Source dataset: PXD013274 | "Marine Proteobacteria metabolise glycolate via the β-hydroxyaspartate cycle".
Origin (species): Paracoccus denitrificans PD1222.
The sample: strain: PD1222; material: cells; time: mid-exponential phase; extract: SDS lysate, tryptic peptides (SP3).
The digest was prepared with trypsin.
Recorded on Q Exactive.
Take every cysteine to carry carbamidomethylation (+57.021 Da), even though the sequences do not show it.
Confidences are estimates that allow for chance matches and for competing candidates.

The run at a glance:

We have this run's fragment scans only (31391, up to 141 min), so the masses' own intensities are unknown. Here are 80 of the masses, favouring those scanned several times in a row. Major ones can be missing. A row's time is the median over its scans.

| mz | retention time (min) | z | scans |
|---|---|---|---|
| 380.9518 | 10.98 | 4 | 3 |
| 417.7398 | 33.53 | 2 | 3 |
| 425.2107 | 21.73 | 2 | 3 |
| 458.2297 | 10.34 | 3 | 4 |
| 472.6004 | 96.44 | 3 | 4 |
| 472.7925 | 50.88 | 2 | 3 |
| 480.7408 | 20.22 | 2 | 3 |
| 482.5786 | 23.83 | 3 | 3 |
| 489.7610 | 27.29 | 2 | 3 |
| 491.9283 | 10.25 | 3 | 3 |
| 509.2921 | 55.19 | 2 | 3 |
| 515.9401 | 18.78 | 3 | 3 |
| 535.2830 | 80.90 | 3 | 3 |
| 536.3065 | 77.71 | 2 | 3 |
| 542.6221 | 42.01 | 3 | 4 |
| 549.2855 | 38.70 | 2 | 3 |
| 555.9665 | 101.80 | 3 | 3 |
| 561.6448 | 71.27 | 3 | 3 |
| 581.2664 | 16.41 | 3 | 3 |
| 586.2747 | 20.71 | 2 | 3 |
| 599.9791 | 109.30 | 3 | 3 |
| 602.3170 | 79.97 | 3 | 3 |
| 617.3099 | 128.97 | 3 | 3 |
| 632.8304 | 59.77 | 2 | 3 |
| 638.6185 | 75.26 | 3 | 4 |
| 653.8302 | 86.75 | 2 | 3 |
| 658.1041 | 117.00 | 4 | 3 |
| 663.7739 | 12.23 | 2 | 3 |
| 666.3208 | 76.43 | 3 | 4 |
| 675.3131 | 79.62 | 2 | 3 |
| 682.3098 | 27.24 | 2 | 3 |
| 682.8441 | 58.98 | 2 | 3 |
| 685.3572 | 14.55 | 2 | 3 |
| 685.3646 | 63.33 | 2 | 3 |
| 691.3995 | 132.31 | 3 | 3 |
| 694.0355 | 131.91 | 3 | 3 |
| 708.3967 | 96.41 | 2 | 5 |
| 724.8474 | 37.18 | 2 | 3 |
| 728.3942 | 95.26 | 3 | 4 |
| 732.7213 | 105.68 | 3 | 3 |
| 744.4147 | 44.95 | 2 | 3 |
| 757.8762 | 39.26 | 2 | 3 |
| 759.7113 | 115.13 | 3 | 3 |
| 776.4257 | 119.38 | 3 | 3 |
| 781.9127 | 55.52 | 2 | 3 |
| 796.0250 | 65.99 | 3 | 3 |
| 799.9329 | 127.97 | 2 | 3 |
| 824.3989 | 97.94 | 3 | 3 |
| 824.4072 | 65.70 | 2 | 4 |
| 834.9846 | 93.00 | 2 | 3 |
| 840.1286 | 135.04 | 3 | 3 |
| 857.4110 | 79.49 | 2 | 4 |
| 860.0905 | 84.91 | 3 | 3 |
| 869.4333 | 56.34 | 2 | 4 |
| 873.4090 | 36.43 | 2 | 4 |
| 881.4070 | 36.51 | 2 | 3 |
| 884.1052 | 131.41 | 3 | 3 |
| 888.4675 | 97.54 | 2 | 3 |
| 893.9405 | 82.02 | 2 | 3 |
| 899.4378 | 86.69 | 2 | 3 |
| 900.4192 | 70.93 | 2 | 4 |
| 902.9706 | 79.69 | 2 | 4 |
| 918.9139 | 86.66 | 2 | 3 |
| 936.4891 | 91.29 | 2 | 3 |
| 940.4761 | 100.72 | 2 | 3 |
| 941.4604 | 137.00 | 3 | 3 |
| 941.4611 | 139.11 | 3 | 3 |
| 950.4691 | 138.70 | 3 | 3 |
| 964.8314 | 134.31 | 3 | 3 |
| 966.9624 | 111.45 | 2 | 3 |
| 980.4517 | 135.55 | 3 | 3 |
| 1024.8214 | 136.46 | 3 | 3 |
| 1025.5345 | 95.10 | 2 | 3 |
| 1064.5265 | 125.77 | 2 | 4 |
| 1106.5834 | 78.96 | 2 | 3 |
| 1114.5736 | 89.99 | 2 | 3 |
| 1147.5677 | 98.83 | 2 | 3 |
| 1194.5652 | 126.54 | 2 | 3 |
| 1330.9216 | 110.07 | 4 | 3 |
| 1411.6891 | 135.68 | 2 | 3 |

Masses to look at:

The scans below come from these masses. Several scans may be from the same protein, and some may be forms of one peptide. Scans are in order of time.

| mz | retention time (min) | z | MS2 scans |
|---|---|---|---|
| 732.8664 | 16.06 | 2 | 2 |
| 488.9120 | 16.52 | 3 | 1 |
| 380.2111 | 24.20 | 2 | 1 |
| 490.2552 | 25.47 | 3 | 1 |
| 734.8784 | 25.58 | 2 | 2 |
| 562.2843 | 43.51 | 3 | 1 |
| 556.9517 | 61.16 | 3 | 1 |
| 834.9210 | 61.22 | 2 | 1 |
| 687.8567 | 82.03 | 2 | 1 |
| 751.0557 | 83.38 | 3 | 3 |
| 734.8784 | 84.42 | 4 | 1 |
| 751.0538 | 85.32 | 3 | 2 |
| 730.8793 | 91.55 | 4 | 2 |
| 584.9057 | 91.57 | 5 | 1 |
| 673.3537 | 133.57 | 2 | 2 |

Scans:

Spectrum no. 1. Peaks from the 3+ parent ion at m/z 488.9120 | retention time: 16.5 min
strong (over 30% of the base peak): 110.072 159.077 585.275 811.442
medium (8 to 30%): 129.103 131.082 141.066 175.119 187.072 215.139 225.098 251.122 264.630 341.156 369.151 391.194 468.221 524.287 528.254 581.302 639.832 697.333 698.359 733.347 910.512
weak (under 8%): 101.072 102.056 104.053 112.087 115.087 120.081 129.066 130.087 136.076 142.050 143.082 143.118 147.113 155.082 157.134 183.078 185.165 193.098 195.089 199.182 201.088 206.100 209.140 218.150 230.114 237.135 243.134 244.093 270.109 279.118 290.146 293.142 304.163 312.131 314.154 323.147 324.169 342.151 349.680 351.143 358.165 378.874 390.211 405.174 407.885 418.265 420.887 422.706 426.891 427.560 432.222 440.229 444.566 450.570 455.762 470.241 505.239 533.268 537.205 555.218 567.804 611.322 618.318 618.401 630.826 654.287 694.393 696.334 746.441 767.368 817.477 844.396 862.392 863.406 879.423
Matched peaks:
- y1, 175.119
- y2, 304.163
- y3, 391.194
- y4, 528.254
- y4++, 264.630
- y5, 585.275
- y5++, 293.142
- y6, 698.359
- y6++, 349.680
- y7, 811.442
- y8, 910.512
- y8++, 455.762
- y9++, 524.287
- y10++, 567.804
- y11++, 611.322
- y11+++, 407.885
- y12++, 639.832
- y12+++, 426.891
- y13+++, 450.570
- b2, 187.072
- b3, 244.093
- b6, 555.218
- b7, 654.287
- b8, 767.368
- y12-H2O++, 630.826
- b6-H2O, 537.205
- a2, 159.077
- internal-AG-CO, 101.072
- internal-AG, 129.066
- internal-GH, 195.089
- internal-HV-CO, 209.140
- internal-SH, 225.098
- internal-HV, 237.135
- internal-SSH, 312.131
- internal-SHV, 324.169
- internal-GSSH, 369.151
- imm. E, 102.056
- imm. H, 110.072
- imm. R-NH3, 112.087
ID: DAGSSHVILGHSER
Match confidence: confident
Close rivals: none
Source protein: Triosephosphate isomerase (tpiA, A1BA25)
Likely interfering peptide: IEDIDQSR [z=2] - b2 243.134, y3 390.211, y4 505.239, y5 618.318, y6 733.347, y7 862.392

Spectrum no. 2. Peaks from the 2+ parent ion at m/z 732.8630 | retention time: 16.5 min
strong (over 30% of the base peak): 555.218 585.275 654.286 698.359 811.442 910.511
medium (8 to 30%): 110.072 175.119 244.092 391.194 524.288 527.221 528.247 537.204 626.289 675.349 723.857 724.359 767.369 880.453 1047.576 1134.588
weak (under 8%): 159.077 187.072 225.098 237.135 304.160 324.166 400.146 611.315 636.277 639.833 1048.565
Same neutral mass as scan 1, at another charge and at about the same time. Recurring here: that scan's y4, y5, y6, y7, y8, y9++, y11++ and y12++.
Matched peaks:
- y1, 175.119
- y2, 304.160
- y3, 391.194
- y4, 528.247
- y5, 585.275
- y6, 698.359
- y7, 811.442
- y8, 910.511
- y9, 1047.576
- y9++, 524.288
- y11++, 611.315
- y12++, 639.833
- y13++, 675.349
- b2, 187.072
- b3, 244.092
- b6, 555.218
- b7, 654.286
- b8, 767.369
- b9, 880.453
- b5-H2O, 400.146
- b6-H2O, 537.204
- b7-H2O, 636.277
- a2, 159.077
- a6, 527.221
- a7, 626.289
- p-H2O++, 723.857
- internal-SH, 225.098
- internal-HV, 237.135
- internal-SHV, 324.166
- imm. H, 110.072
- p-H2O++ isotope, 724.359
ID: DAGSSHVILGHSER
Match confidence: confident
Close rivals: none
Source protein: Triosephosphate isomerase (tpiA, A1BA25)

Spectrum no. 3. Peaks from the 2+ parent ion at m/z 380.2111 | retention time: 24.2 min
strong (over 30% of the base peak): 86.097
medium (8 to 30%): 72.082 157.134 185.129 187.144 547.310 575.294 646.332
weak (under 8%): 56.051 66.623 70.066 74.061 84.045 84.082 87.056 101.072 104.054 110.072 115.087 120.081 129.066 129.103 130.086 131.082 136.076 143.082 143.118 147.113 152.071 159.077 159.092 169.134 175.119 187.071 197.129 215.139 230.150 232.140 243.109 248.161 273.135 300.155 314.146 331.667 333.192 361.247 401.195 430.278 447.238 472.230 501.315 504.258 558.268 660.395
Matched peaks:
- y1, 147.113
- y2, 333.192
- y3, 447.238
- y4, 504.258
- y5, 575.294
- y6, 646.332
- b2, 185.129
- y1-H2O, 129.103
- y1-NH3, 130.086
- y5-NH3, 558.268
- a2, 157.134
- internal-AG-CO, 101.072
- internal-AA-CO, 115.087
- internal-AG, 129.066
- internal-AA, 143.082
- internal-AGN, 243.109
- internal-AAGN, 314.146
- imm. K-NH3, 84.082
- imm. L/I, 86.097
- imm. N, 87.056
- imm. W, 159.092
ID: LAAGNWK
Match confidence: confident
Close rivals: none
Source protein: Triosephosphate isomerase (tpiA, A1BA25)

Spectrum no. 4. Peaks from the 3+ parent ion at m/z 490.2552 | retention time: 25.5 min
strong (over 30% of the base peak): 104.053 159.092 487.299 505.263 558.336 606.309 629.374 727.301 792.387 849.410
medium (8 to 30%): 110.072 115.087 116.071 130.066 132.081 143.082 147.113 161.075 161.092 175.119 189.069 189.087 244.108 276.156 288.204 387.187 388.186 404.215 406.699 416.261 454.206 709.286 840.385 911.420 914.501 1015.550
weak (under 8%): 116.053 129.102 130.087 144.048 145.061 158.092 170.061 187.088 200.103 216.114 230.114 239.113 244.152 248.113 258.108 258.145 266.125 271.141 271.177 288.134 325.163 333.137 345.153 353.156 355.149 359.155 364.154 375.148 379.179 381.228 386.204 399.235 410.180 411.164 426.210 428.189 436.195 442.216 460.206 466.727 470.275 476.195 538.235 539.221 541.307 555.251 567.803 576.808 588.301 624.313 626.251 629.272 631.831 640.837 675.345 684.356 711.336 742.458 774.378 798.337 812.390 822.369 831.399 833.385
Matched peaks:
- y1, 175.119
- y2, 288.204
- y3, 416.261
- y4, 487.299
- y4++, 244.152
- y5, 558.336
- y6, 629.374
- y7, 742.458
- y9, 914.501
- y10, 1015.550
- y11++, 576.808
- y13++, 640.837
- y14++, 684.356
- b2, 189.087
- b5, 454.206
- b6, 555.251
- b8, 727.301
- b8++, 364.154
- b9, 840.385
- b10, 911.420
- y1-NH3, 158.092
- y2-NH3, 271.177
- y3-NH3, 399.235
- y4-NH3, 470.275
- y5-NH3, 541.307
- y11-H2O++, 567.803
- y13-H2O++, 631.831
- y14-H2O++, 675.345
- b5-H2O, 436.195
- b8-H2O, 709.286
- b8-H2O++, 355.149
- b9-H2O, 822.369
- a2, 161.092
- a5, 426.210
- a9, 812.390
- internal-AA-CO, 115.087
- internal-AA, 143.082
- internal-SG, 145.061
- internal-AQ, 200.103
- internal-HT, 239.113
- internal-GAH, 266.125
- internal-AAQ, 271.141
- internal-SGAH, 353.156
- internal-TGDI, 387.187
- internal-HTGD, 411.164
- imm. H, 110.072
ID: TSGAHTGDIAAAQLR
Match confidence: confident
Close rivals: none
Source protein: Triosephosphate isomerase (tpiA, A1BA25)
Likely interfering peptide: MGWTTQEK [z=2] - y1 147.113, b2 189.069, y2 276.156, b3 375.148, y3 404.215, b4 476.195, y4 505.263, y5 606.309, y6 792.387, y7 849.410

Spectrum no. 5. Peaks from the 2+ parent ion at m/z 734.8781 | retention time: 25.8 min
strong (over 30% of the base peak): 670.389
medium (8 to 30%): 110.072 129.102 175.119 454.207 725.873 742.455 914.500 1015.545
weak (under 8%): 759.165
Same neutral mass as scan 4, at another charge and at about the same time. Shared peaks include scan 4's b5, y1, y7, y9 and y10.
Matched peaks:
- y1, 175.119
- y7, 742.455
- y9, 914.500
- y10, 1015.545
- b5, 454.207
- p-H2O++, 725.873
- imm. H, 110.072
ID: TSGAHTGDIAAAQLR
Match confidence: probable
Close rivals: none
Source protein: Triosephosphate isomerase (tpiA, A1BA25)

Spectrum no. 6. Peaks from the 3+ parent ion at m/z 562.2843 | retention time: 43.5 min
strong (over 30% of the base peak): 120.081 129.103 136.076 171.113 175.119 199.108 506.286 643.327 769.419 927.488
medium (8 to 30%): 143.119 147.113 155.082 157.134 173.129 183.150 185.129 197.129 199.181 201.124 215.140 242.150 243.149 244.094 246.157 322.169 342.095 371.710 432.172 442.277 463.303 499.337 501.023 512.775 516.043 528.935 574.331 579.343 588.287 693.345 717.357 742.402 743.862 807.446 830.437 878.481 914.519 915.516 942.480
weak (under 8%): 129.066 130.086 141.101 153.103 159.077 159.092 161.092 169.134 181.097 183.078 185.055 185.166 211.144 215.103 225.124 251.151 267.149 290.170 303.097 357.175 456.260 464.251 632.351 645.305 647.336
Matched peaks:
- y1, 175.119
- y4, 506.286
- y5, 643.327
- y5++, 322.169
- y6, 742.402
- y6++, 371.710
- y8, 942.480
- y12++, 693.345
- y13++, 743.862
- b2, 199.108
- y4-CH4SO, 442.277
- y5-CH4SO++, 290.170
- y7-CH4SO, 807.446
- y8-CH4SO, 878.481
- b2-H2O, 181.097
- a2, 171.113
- internal-DQI, 357.175
- internal-TSDQ, 432.172
ID: TPTSDQIAEVHALM(ox)R
Match confidence: confident
Close rivals: none
Source protein: Triosephosphate isomerase (tpiA, A1BA25)

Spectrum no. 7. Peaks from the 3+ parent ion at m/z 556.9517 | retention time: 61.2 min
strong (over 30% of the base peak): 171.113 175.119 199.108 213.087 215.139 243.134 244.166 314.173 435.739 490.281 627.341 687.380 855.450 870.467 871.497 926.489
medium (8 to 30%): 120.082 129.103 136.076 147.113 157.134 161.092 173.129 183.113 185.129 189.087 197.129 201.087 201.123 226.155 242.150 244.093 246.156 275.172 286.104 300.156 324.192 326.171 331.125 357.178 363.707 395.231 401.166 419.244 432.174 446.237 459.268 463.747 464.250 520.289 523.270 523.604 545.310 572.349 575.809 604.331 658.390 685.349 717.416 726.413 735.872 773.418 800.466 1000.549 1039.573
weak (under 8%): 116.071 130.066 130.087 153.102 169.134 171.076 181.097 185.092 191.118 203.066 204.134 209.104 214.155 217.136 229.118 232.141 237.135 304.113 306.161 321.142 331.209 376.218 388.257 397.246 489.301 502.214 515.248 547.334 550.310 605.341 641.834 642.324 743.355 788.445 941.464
Compared with scan 6, the neutral mass is about 16.00 Da lighter. The peaks in common include that scan's b2 and y1. Shifted by that mass, divided by the ion's charge: scan 6's y4 to 490.281, y5 to 627.341, y5++ to 314.173, y6 to 726.413, y6++ to 363.707.
Matched peaks:
- y1, 175.119
- y2, 306.161
- y3, 419.244
- y4, 490.281
- y5, 627.341
- y5++, 314.173
- y6, 726.413
- y6++, 363.707
- y7, 855.450
- y8, 926.489
- y8++, 463.747
- y9, 1039.573
- y9++, 520.289
- y11++, 641.834
- y12++, 685.349
- y13++, 735.872
- y14+++, 523.270
- b2, 199.108
- b3, 300.156
- b5, 502.214
- b7, 743.355
- y10-NH3++, 575.809
- b2-H2O, 181.097
- a2, 171.113
- internal-TSD-H2O, 286.104
- internal-TSD, 304.113
- internal-SDQ, 331.125
- internal-DQI, 357.178
- internal-PTSD, 401.166
- internal-TSDQ, 432.174
- y8++ isotope, 464.250
- y14+++ isotope, 523.604
ID: TPTSDQIAEVHALMR
Match confidence: confident
Close rivals: none
Source protein: Triosephosphate isomerase (tpiA, A1BA25)

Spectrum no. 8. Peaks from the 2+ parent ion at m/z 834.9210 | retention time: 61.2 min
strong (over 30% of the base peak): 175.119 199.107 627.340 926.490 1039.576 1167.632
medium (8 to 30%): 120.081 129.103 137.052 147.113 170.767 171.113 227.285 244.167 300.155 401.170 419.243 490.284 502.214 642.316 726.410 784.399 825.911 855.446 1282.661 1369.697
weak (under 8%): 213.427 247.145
Same neutral mass as scan 7, in a different charge state and at about the same time. The peaks in common include that scan's y1, y3, y4, y5, y6, y7, y8 and y9.
Matched peaks:
- y1, 175.119
- y3, 419.243
- y4, 490.284
- y5, 627.340
- y6, 726.410
- y7, 855.446
- y8, 926.490
- y9, 1039.576
- y10, 1167.632
- y11, 1282.661
- y12, 1369.697
- y14++, 784.399
- b2, 199.107
- b3, 300.155
- b5, 502.214
- a2, 171.113
- p-H2O++, 825.911
- internal-PTSD, 401.170
ID: TPTSDQIAEVHALMR
Match confidence: confident
Close rivals: none
Source protein: Triosephosphate isomerase (tpiA, A1BA25)

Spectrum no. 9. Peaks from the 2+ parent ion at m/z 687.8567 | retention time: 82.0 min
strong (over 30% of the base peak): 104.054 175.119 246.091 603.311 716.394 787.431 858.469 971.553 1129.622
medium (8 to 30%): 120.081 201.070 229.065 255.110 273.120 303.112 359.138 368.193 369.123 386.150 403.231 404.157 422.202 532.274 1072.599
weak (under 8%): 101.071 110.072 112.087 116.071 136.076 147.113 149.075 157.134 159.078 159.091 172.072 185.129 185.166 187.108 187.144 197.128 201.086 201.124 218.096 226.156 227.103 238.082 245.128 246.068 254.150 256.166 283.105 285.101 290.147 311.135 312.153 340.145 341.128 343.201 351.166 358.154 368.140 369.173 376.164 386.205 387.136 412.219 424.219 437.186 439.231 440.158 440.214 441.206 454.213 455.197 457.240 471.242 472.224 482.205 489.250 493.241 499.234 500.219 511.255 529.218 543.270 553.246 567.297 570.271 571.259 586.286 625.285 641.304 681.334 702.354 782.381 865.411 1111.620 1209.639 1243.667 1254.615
Matched peaks:
- y1, 175.119
- y2, 290.147
- y3, 403.231
- y4, 532.274
- y5, 603.311
- y6, 716.394
- y7, 787.431
- y8, 858.469
- y9, 971.553
- y10, 1072.599
- y11, 1129.622
- y12, 1243.667
- b2, 246.091
- b3, 303.112
- b4, 404.157
- y2-NH3, 273.120
- y3-NH3, 386.205
- y5-NH3, 586.286
- y11-H2O, 1111.620
- b2-NH3, 229.065
- b3-H2O, 285.101
- b4-H2O, 386.150
- b4-NH3, 387.136
- b5-H2O, 499.234
- b5-NH3, 500.219
- b6-H2O, 570.271
- b6-NH3, 571.259
- b7-H2O, 641.304
- a2, 218.096
- a4, 376.164
- internal-LA-CO, 157.134
- internal-GT, 159.078
- internal-NG, 172.072
- internal-LA, 185.129
- internal-AE, 201.086
- internal-LAA, 256.166
- internal-GTLA, 343.201
- imm. M, 104.054
- imm. R-NH3, 112.087
ID: MNGTLAALAEIDR
Match confidence: confident
Close rivals: none
Source protein: Triosephosphate isomerase (tpiA, A1BA25)

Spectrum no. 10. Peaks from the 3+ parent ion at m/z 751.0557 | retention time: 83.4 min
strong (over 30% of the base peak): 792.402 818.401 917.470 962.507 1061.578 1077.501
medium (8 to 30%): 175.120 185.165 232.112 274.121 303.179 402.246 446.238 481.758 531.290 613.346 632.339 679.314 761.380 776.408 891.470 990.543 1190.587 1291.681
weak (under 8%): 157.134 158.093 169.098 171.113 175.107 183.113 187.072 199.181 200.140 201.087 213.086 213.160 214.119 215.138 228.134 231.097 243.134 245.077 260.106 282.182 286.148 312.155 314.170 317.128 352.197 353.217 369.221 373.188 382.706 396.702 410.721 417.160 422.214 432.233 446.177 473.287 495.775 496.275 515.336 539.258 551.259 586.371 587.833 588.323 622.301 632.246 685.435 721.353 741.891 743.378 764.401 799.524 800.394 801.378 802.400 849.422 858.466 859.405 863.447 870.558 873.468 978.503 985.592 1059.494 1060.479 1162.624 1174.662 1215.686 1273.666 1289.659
Matched peaks:
- y1, 175.120
- y2, 303.179
- y3, 402.246
- y4, 531.290
- y5, 632.339
- y6, 761.380
- y7, 818.401
- y8, 917.470
- y9, 1077.501
- y9++, 539.258
- y10, 1190.587
- y11, 1289.659
- b3, 214.119
- b5, 422.214
- b6, 551.259
- b7, 622.301
- b8, 679.314
- b9, 792.402
- b9++, 396.702
- b10, 891.470
- b10++, 446.238
- b11, 962.507
- b11++, 481.758
- b12, 1061.578
- b13, 1174.662
- b13++, 587.833
- y1-NH3, 158.093
- y2-NH3, 286.148
- y6-H2O, 743.378
- y7-H2O, 800.394
- y7-NH3, 801.378
- y9-H2O, 1059.494
- y9-NH3, 1060.479
- b10-H2O, 873.468
- a9, 764.401
- internal-GL, 171.113
- internal-LV-CO, 185.165
- internal-GE, 187.072
- internal-VQ-CO, 200.140
- internal-EA, 201.087
- internal-ET-H2O, 213.086
- internal-LV, 213.160
- internal-VQ, 228.134
- internal-ET, 231.097
- internal-CV-CO, 232.112
- internal-CV, 260.106
- internal-IC, 274.121
- internal-CVG, 317.128
- internal-VIC, 373.188
- internal-GETE, 417.160
ID: AAAAHEAGLVAVICVGETEVQR
Match confidence: confident
Close rivals: none
Source protein: Triosephosphate isomerase (tpiA, A1BA25)

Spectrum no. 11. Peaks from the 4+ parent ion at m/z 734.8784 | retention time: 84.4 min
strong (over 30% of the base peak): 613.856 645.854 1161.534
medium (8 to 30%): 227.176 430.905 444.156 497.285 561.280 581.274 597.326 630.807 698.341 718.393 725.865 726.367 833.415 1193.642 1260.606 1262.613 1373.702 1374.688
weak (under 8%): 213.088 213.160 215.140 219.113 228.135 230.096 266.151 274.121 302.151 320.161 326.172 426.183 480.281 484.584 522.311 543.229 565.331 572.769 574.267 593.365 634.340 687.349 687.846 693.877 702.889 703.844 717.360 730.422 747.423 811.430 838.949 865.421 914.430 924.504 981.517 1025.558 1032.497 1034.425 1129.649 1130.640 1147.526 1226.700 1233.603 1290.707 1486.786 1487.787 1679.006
Matched peaks:
- y5, 561.280
- y6, 698.341
- y7, 811.430
- y8, 924.504
- y9, 1025.558
- y11, 1193.642
- y11++, 597.326
- y12, 1290.707
- y12++, 645.854
- y12+++, 430.905
- y13++, 725.865
- y15++, 838.949
- y23++, 1262.613
- b2, 227.176
- b7, 718.393
- b10, 1032.497
- b11, 1161.534
- b11++, 581.274
- b12, 1260.606
- b12++, 630.807
- b13, 1373.702
- b13++, 687.349
- b14, 1486.786
- y5-CH4SO, 497.285
- y6-CH4SO, 634.340
- y7-CH4SO, 747.423
- y11-CH4SO, 1129.649
- y11-CH4SO++, 565.331
- y12-CH4SO, 1226.700
- y12-CH4SO++, 613.856
- y13-NH3++, 717.360
- internal-VL, 213.160
- internal-TL, 215.140
- internal-PAP, 266.151
- internal-IC, 274.121
- internal-CPPA, 426.183
- internal-PGCE, 444.156
- internal-PPATL, 480.281
- internal-PPATLI, 593.365
- b13++ isotope, 687.846
- y13++ isotope, 726.367
- b14 isotope, 1487.787
ID: LLADHPAPGCEVLICPPATLIHPM(ox)AAR
Match confidence: confident
Close rivals: none
Source protein: Triosephosphate isomerase (tpiA, A1BA25)

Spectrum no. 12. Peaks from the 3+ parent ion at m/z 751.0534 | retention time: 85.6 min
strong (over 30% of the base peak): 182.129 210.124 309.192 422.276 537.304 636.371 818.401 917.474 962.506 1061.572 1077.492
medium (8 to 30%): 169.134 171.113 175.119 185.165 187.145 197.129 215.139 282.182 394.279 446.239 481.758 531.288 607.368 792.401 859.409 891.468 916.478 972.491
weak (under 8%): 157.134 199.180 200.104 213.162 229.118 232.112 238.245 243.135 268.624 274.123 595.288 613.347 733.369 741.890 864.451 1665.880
The same precursor as scan 10, but 2 min later. Shared peaks include scan 10's b11, b11++, b12, y1, y4, y7, y8 and y9.
Matched peaks:
- y1, 175.119
- y4, 531.288
- y7, 818.401
- y8, 917.474
- y9, 1077.492
- b9, 792.401
- b10, 891.468
- b10++, 446.239
- b11, 962.506
- b11++, 481.758
- b12, 1061.572
ID: AAAAHEAGLVAVICVGETEVQR
Match confidence: probable
Close rivals: none
Source protein: Triosephosphate isomerase (tpiA, A1BA25)

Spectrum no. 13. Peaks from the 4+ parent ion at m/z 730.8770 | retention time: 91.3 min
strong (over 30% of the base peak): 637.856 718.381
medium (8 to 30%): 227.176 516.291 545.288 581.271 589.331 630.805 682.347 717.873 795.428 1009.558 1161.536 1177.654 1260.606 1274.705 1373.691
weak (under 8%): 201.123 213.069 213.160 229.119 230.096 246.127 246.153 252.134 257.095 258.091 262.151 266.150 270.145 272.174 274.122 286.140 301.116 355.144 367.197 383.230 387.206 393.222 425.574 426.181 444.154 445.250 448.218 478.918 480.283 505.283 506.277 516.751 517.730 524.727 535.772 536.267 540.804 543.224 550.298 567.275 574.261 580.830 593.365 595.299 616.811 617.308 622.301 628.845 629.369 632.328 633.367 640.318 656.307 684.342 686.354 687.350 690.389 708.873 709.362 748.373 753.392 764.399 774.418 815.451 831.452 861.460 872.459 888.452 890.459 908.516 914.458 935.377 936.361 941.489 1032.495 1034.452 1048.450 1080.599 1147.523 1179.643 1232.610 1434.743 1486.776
Against scan 11, this peptide measures about 16.01 Da lighter. The peaks in common include that scan's b10, b11, b11++, b12, b12++, b13, b13++ and b14. Moved by the same mass: scan 11's y5 to 545.288, y6 to 682.347, y7 to 795.428, y8 to 908.516, y9 to 1009.558.
Matched peaks:
- y2, 246.153
- y5, 545.288
- y6, 682.347
- y7, 795.428
- y8, 908.516
- y9, 1009.558
- y9++, 505.283
- y10, 1080.599
- y10++, 540.804
- y11, 1177.654
- y11++, 589.331
- y11+++, 393.222
- y12, 1274.705
- y12++, 637.856
- y12+++, 425.574
- y13, 1434.743
- y13++, 717.873
- y13+++, 478.918
- y14++, 774.418
- b2, 227.176
- b5, 550.298
- b9, 872.459
- b10, 1032.495
- b10++, 516.751
- b11, 1161.536
- b11++, 581.271
- b12, 1260.606
- b12++, 630.805
- b13, 1373.691
- b13++, 687.350
- b14, 1486.776
- y13-H2O++, 708.873
- y13-NH3++, 709.362
- a12, 1232.610
- internal-EV-CO, 201.123
- internal-VL, 213.160
- internal-EV, 229.119
- internal-CP-CO, 230.096
- internal-IC-CO, 246.127
- internal-PAT-H2O, 252.134
- internal-CP, 258.091
- internal-PAP, 266.150
- internal-PAT, 270.145
- internal-IC, 274.122
- internal-CPP, 355.144
- internal-PPAT, 367.197
- internal-PATL, 383.230
- internal-LIC, 387.206
- internal-CPPA, 426.181
- internal-PGCE, 444.154
- internal-PPATL, 480.283
- internal-PGCEV, 543.224
- internal-PPATLI, 593.365
- internal-PGCEVL, 656.307
- y13++ isotope, 718.381
ID: LLADHPAPGCEVLICPPATLIHPMAAR
Match confidence: confident
Close rivals: none
Source protein: Triosephosphate isomerase (tpiA, A1BA25)

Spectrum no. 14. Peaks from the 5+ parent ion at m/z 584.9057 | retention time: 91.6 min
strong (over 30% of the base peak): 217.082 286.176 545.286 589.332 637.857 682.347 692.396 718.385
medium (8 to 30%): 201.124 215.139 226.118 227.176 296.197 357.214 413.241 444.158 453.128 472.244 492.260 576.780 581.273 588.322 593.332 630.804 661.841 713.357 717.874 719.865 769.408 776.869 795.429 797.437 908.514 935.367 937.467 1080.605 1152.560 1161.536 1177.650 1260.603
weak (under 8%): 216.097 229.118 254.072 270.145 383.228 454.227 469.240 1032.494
Same neutral mass as scan 13, at another charge and at about the same time. The peaks in common include scan 13's y6, y7, y8, y10, y11, y11++, y12++ and y13++.
Matched peaks:
- y5, 545.286
- y6, 682.347
- y7, 795.429
- y8, 908.514
- y10, 1080.605
- y11, 1177.650
- y11++, 589.332
- y12++, 637.857
- y13++, 717.874
- b2, 227.176
- b4, 413.241
- b7, 718.385
- b10, 1032.494
- b11, 1161.536
- b11++, 581.273
- b12, 1260.603
- b12++, 630.804
- b8-H2O, 797.437
- internal-EV-CO, 201.124
- internal-TL, 215.139
- internal-APG, 226.118
- internal-EV, 229.118
- internal-PAT, 270.145
- internal-ATL, 286.176
- internal-PATL, 383.228
- internal-PGCE, 444.158
ID: LLADHPAPGCEVLICPPATLIHPMAAR
Match confidence: confident
Close rivals: none
Source protein: Triosephosphate isomerase (tpiA, A1BA25)

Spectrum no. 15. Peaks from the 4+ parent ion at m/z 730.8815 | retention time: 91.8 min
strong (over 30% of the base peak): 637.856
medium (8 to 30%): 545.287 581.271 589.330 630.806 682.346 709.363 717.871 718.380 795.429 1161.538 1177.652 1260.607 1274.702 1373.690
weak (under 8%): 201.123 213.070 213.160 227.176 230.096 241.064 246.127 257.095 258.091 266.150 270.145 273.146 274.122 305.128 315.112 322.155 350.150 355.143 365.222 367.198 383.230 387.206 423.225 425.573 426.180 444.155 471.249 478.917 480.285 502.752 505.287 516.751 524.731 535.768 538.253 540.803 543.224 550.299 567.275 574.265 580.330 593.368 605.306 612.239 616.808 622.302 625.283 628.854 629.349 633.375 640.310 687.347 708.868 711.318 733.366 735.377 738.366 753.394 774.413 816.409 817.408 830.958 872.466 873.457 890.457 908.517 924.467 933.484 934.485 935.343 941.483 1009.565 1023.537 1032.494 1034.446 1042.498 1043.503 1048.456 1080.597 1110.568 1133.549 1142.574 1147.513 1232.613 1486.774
The same neutral mass as scan 14, at another charge and at about the same time. Recurring here: scan 14's y6, y7, y8, y10, y11, y11++, y12++ and y13++.
Matched peaks:
- y5, 545.287
- y5++, 273.146
- y6, 682.346
- y7, 795.429
- y8, 908.517
- y9, 1009.565
- y9++, 505.287
- y10, 1080.597
- y10++, 540.803
- y11, 1177.652
- y11++, 589.330
- y12, 1274.702
- y12++, 637.856
- y12+++, 425.573
- y13++, 717.871
- y13+++, 478.917
- y14++, 774.413
- y15++, 830.958
- b2, 227.176
- b5, 550.299
- b9, 872.466
- b10, 1032.494
- b10++, 516.751
- b11, 1161.538
- b11++, 581.271
- b12, 1260.607
- b12++, 630.806
- b13, 1373.690
- b13++, 687.347
- b14, 1486.774
- y11-H2O++, 580.330
- y12-H2O++, 628.854
- y13-H2O++, 708.868
- y13-NH3++, 709.363
- a11, 1133.549
- a12, 1232.613
- internal-VL, 213.160
- internal-CP-CO, 230.096
- internal-IC-CO, 246.127
- internal-CP, 258.091
- internal-PAP, 266.150
- internal-PAT, 270.145
- internal-IC, 274.122
- internal-PGC, 315.112
- internal-CPP, 355.143
- internal-PPAT, 367.198
- internal-PATL, 383.230
- internal-LIC, 387.206
- internal-CPPA, 426.180
- internal-PGCE, 444.155
- internal-PPATL, 480.285
- internal-PGCEV, 543.224
- internal-PPATLI, 593.368
- internal-PATLIH, 633.375
ID: LLADHPAPGCEVLICPPATLIHPMAAR
Match confidence: confident
Close rivals: none
Source protein: Triosephosphate isomerase (tpiA, A1BA25)

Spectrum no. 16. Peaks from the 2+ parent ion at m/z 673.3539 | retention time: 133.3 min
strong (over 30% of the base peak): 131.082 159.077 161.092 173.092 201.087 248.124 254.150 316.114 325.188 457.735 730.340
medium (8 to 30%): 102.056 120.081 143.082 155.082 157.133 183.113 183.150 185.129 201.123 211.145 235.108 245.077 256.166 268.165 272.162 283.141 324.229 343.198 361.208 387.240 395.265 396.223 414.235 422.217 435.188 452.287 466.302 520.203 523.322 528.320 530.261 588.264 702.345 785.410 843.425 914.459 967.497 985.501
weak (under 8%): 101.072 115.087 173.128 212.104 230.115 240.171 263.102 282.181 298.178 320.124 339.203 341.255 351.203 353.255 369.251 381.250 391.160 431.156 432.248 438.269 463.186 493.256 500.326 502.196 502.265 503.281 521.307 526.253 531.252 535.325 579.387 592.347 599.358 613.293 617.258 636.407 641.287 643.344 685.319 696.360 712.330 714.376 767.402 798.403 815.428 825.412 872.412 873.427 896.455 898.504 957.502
Matched peaks:
- y2, 161.092
- y3, 248.124
- y4, 361.208
- y5, 432.248
- y6, 503.281
- b2, 201.087
- b3, 316.114
- b4, 463.186
- b5, 520.203
- b6, 617.258
- b7, 730.340
- b8, 843.425
- b9, 914.459
- b10, 985.501
- y2-H2O, 143.082
- y3-H2O, 230.115
- y4-H2O, 343.198
- y5-H2O, 414.235
- b5-H2O, 502.196
- b7-H2O, 712.330
- b8-H2O, 825.412
- b9-H2O, 896.455
- b10-H2O, 967.497
- a2, 173.092
- a4, 435.188
- a7, 702.345
- a8, 815.428
- a10, 957.502
- internal-ALS-H2O, 254.150
- internal-IAA, 256.166
- internal-GPI, 268.165
- internal-ALS, 272.162
- internal-DFG, 320.124
- internal-PII, 324.229
- internal-IIAA, 369.251
- internal-GPII, 381.250
- internal-PIIA, 395.265
- internal-PIIAA, 466.302
- internal-PIIAAL, 579.387
- imm. E, 102.056
- imm. F, 120.081
ID: AEDFGPIIAALSAA
Match confidence: confident
Close rivals: none
Source protein: Triosephosphate isomerase (tpiA, A1BA25)

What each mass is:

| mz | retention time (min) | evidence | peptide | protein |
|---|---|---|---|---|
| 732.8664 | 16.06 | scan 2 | DAGSSHVILGHSER | tpiA |
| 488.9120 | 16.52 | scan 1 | DAGSSHVILGHSER | tpiA |
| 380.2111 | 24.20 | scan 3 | LAAGNWK | tpiA |
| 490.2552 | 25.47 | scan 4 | TSGAHTGDIAAAQLR | tpiA |
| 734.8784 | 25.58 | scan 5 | TSGAHTGDIAAAQLR | tpiA |
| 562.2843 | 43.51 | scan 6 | TPTSDQIAEVHALM(ox)R | tpiA |
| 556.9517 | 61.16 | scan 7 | TPTSDQIAEVHALMR | tpiA |
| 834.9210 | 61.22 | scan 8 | TPTSDQIAEVHALMR | tpiA |
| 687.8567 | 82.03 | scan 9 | MNGTLAALAEIDR | tpiA |
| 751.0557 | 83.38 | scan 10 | AAAAHEAGLVAVICVGETEVQR | tpiA |
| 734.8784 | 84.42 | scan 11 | LLADHPAPGCEVLICPPATLIHPM(ox)AAR | tpiA |
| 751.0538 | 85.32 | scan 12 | AAAAHEAGLVAVICVGETEVQR | tpiA |
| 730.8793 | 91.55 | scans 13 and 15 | LLADHPAPGCEVLICPPATLIHPMAAR | tpiA |
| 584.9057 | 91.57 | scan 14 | LLADHPAPGCEVLICPPATLIHPMAAR | tpiA |
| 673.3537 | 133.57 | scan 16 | AEDFGPIIAALSAA | tpiA |

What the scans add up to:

- Scans 1, 2, 3, 4, 5, 6, 7, 8, 9, 10, 11, 12, 13, 14, 15 and 16: 8 peptides of Triosephosphate isomerase (tpiA, A1BA25). These scans cover residues 6-52, 68-96, 111-132, 173-187 and 234-247 of its 247 residues.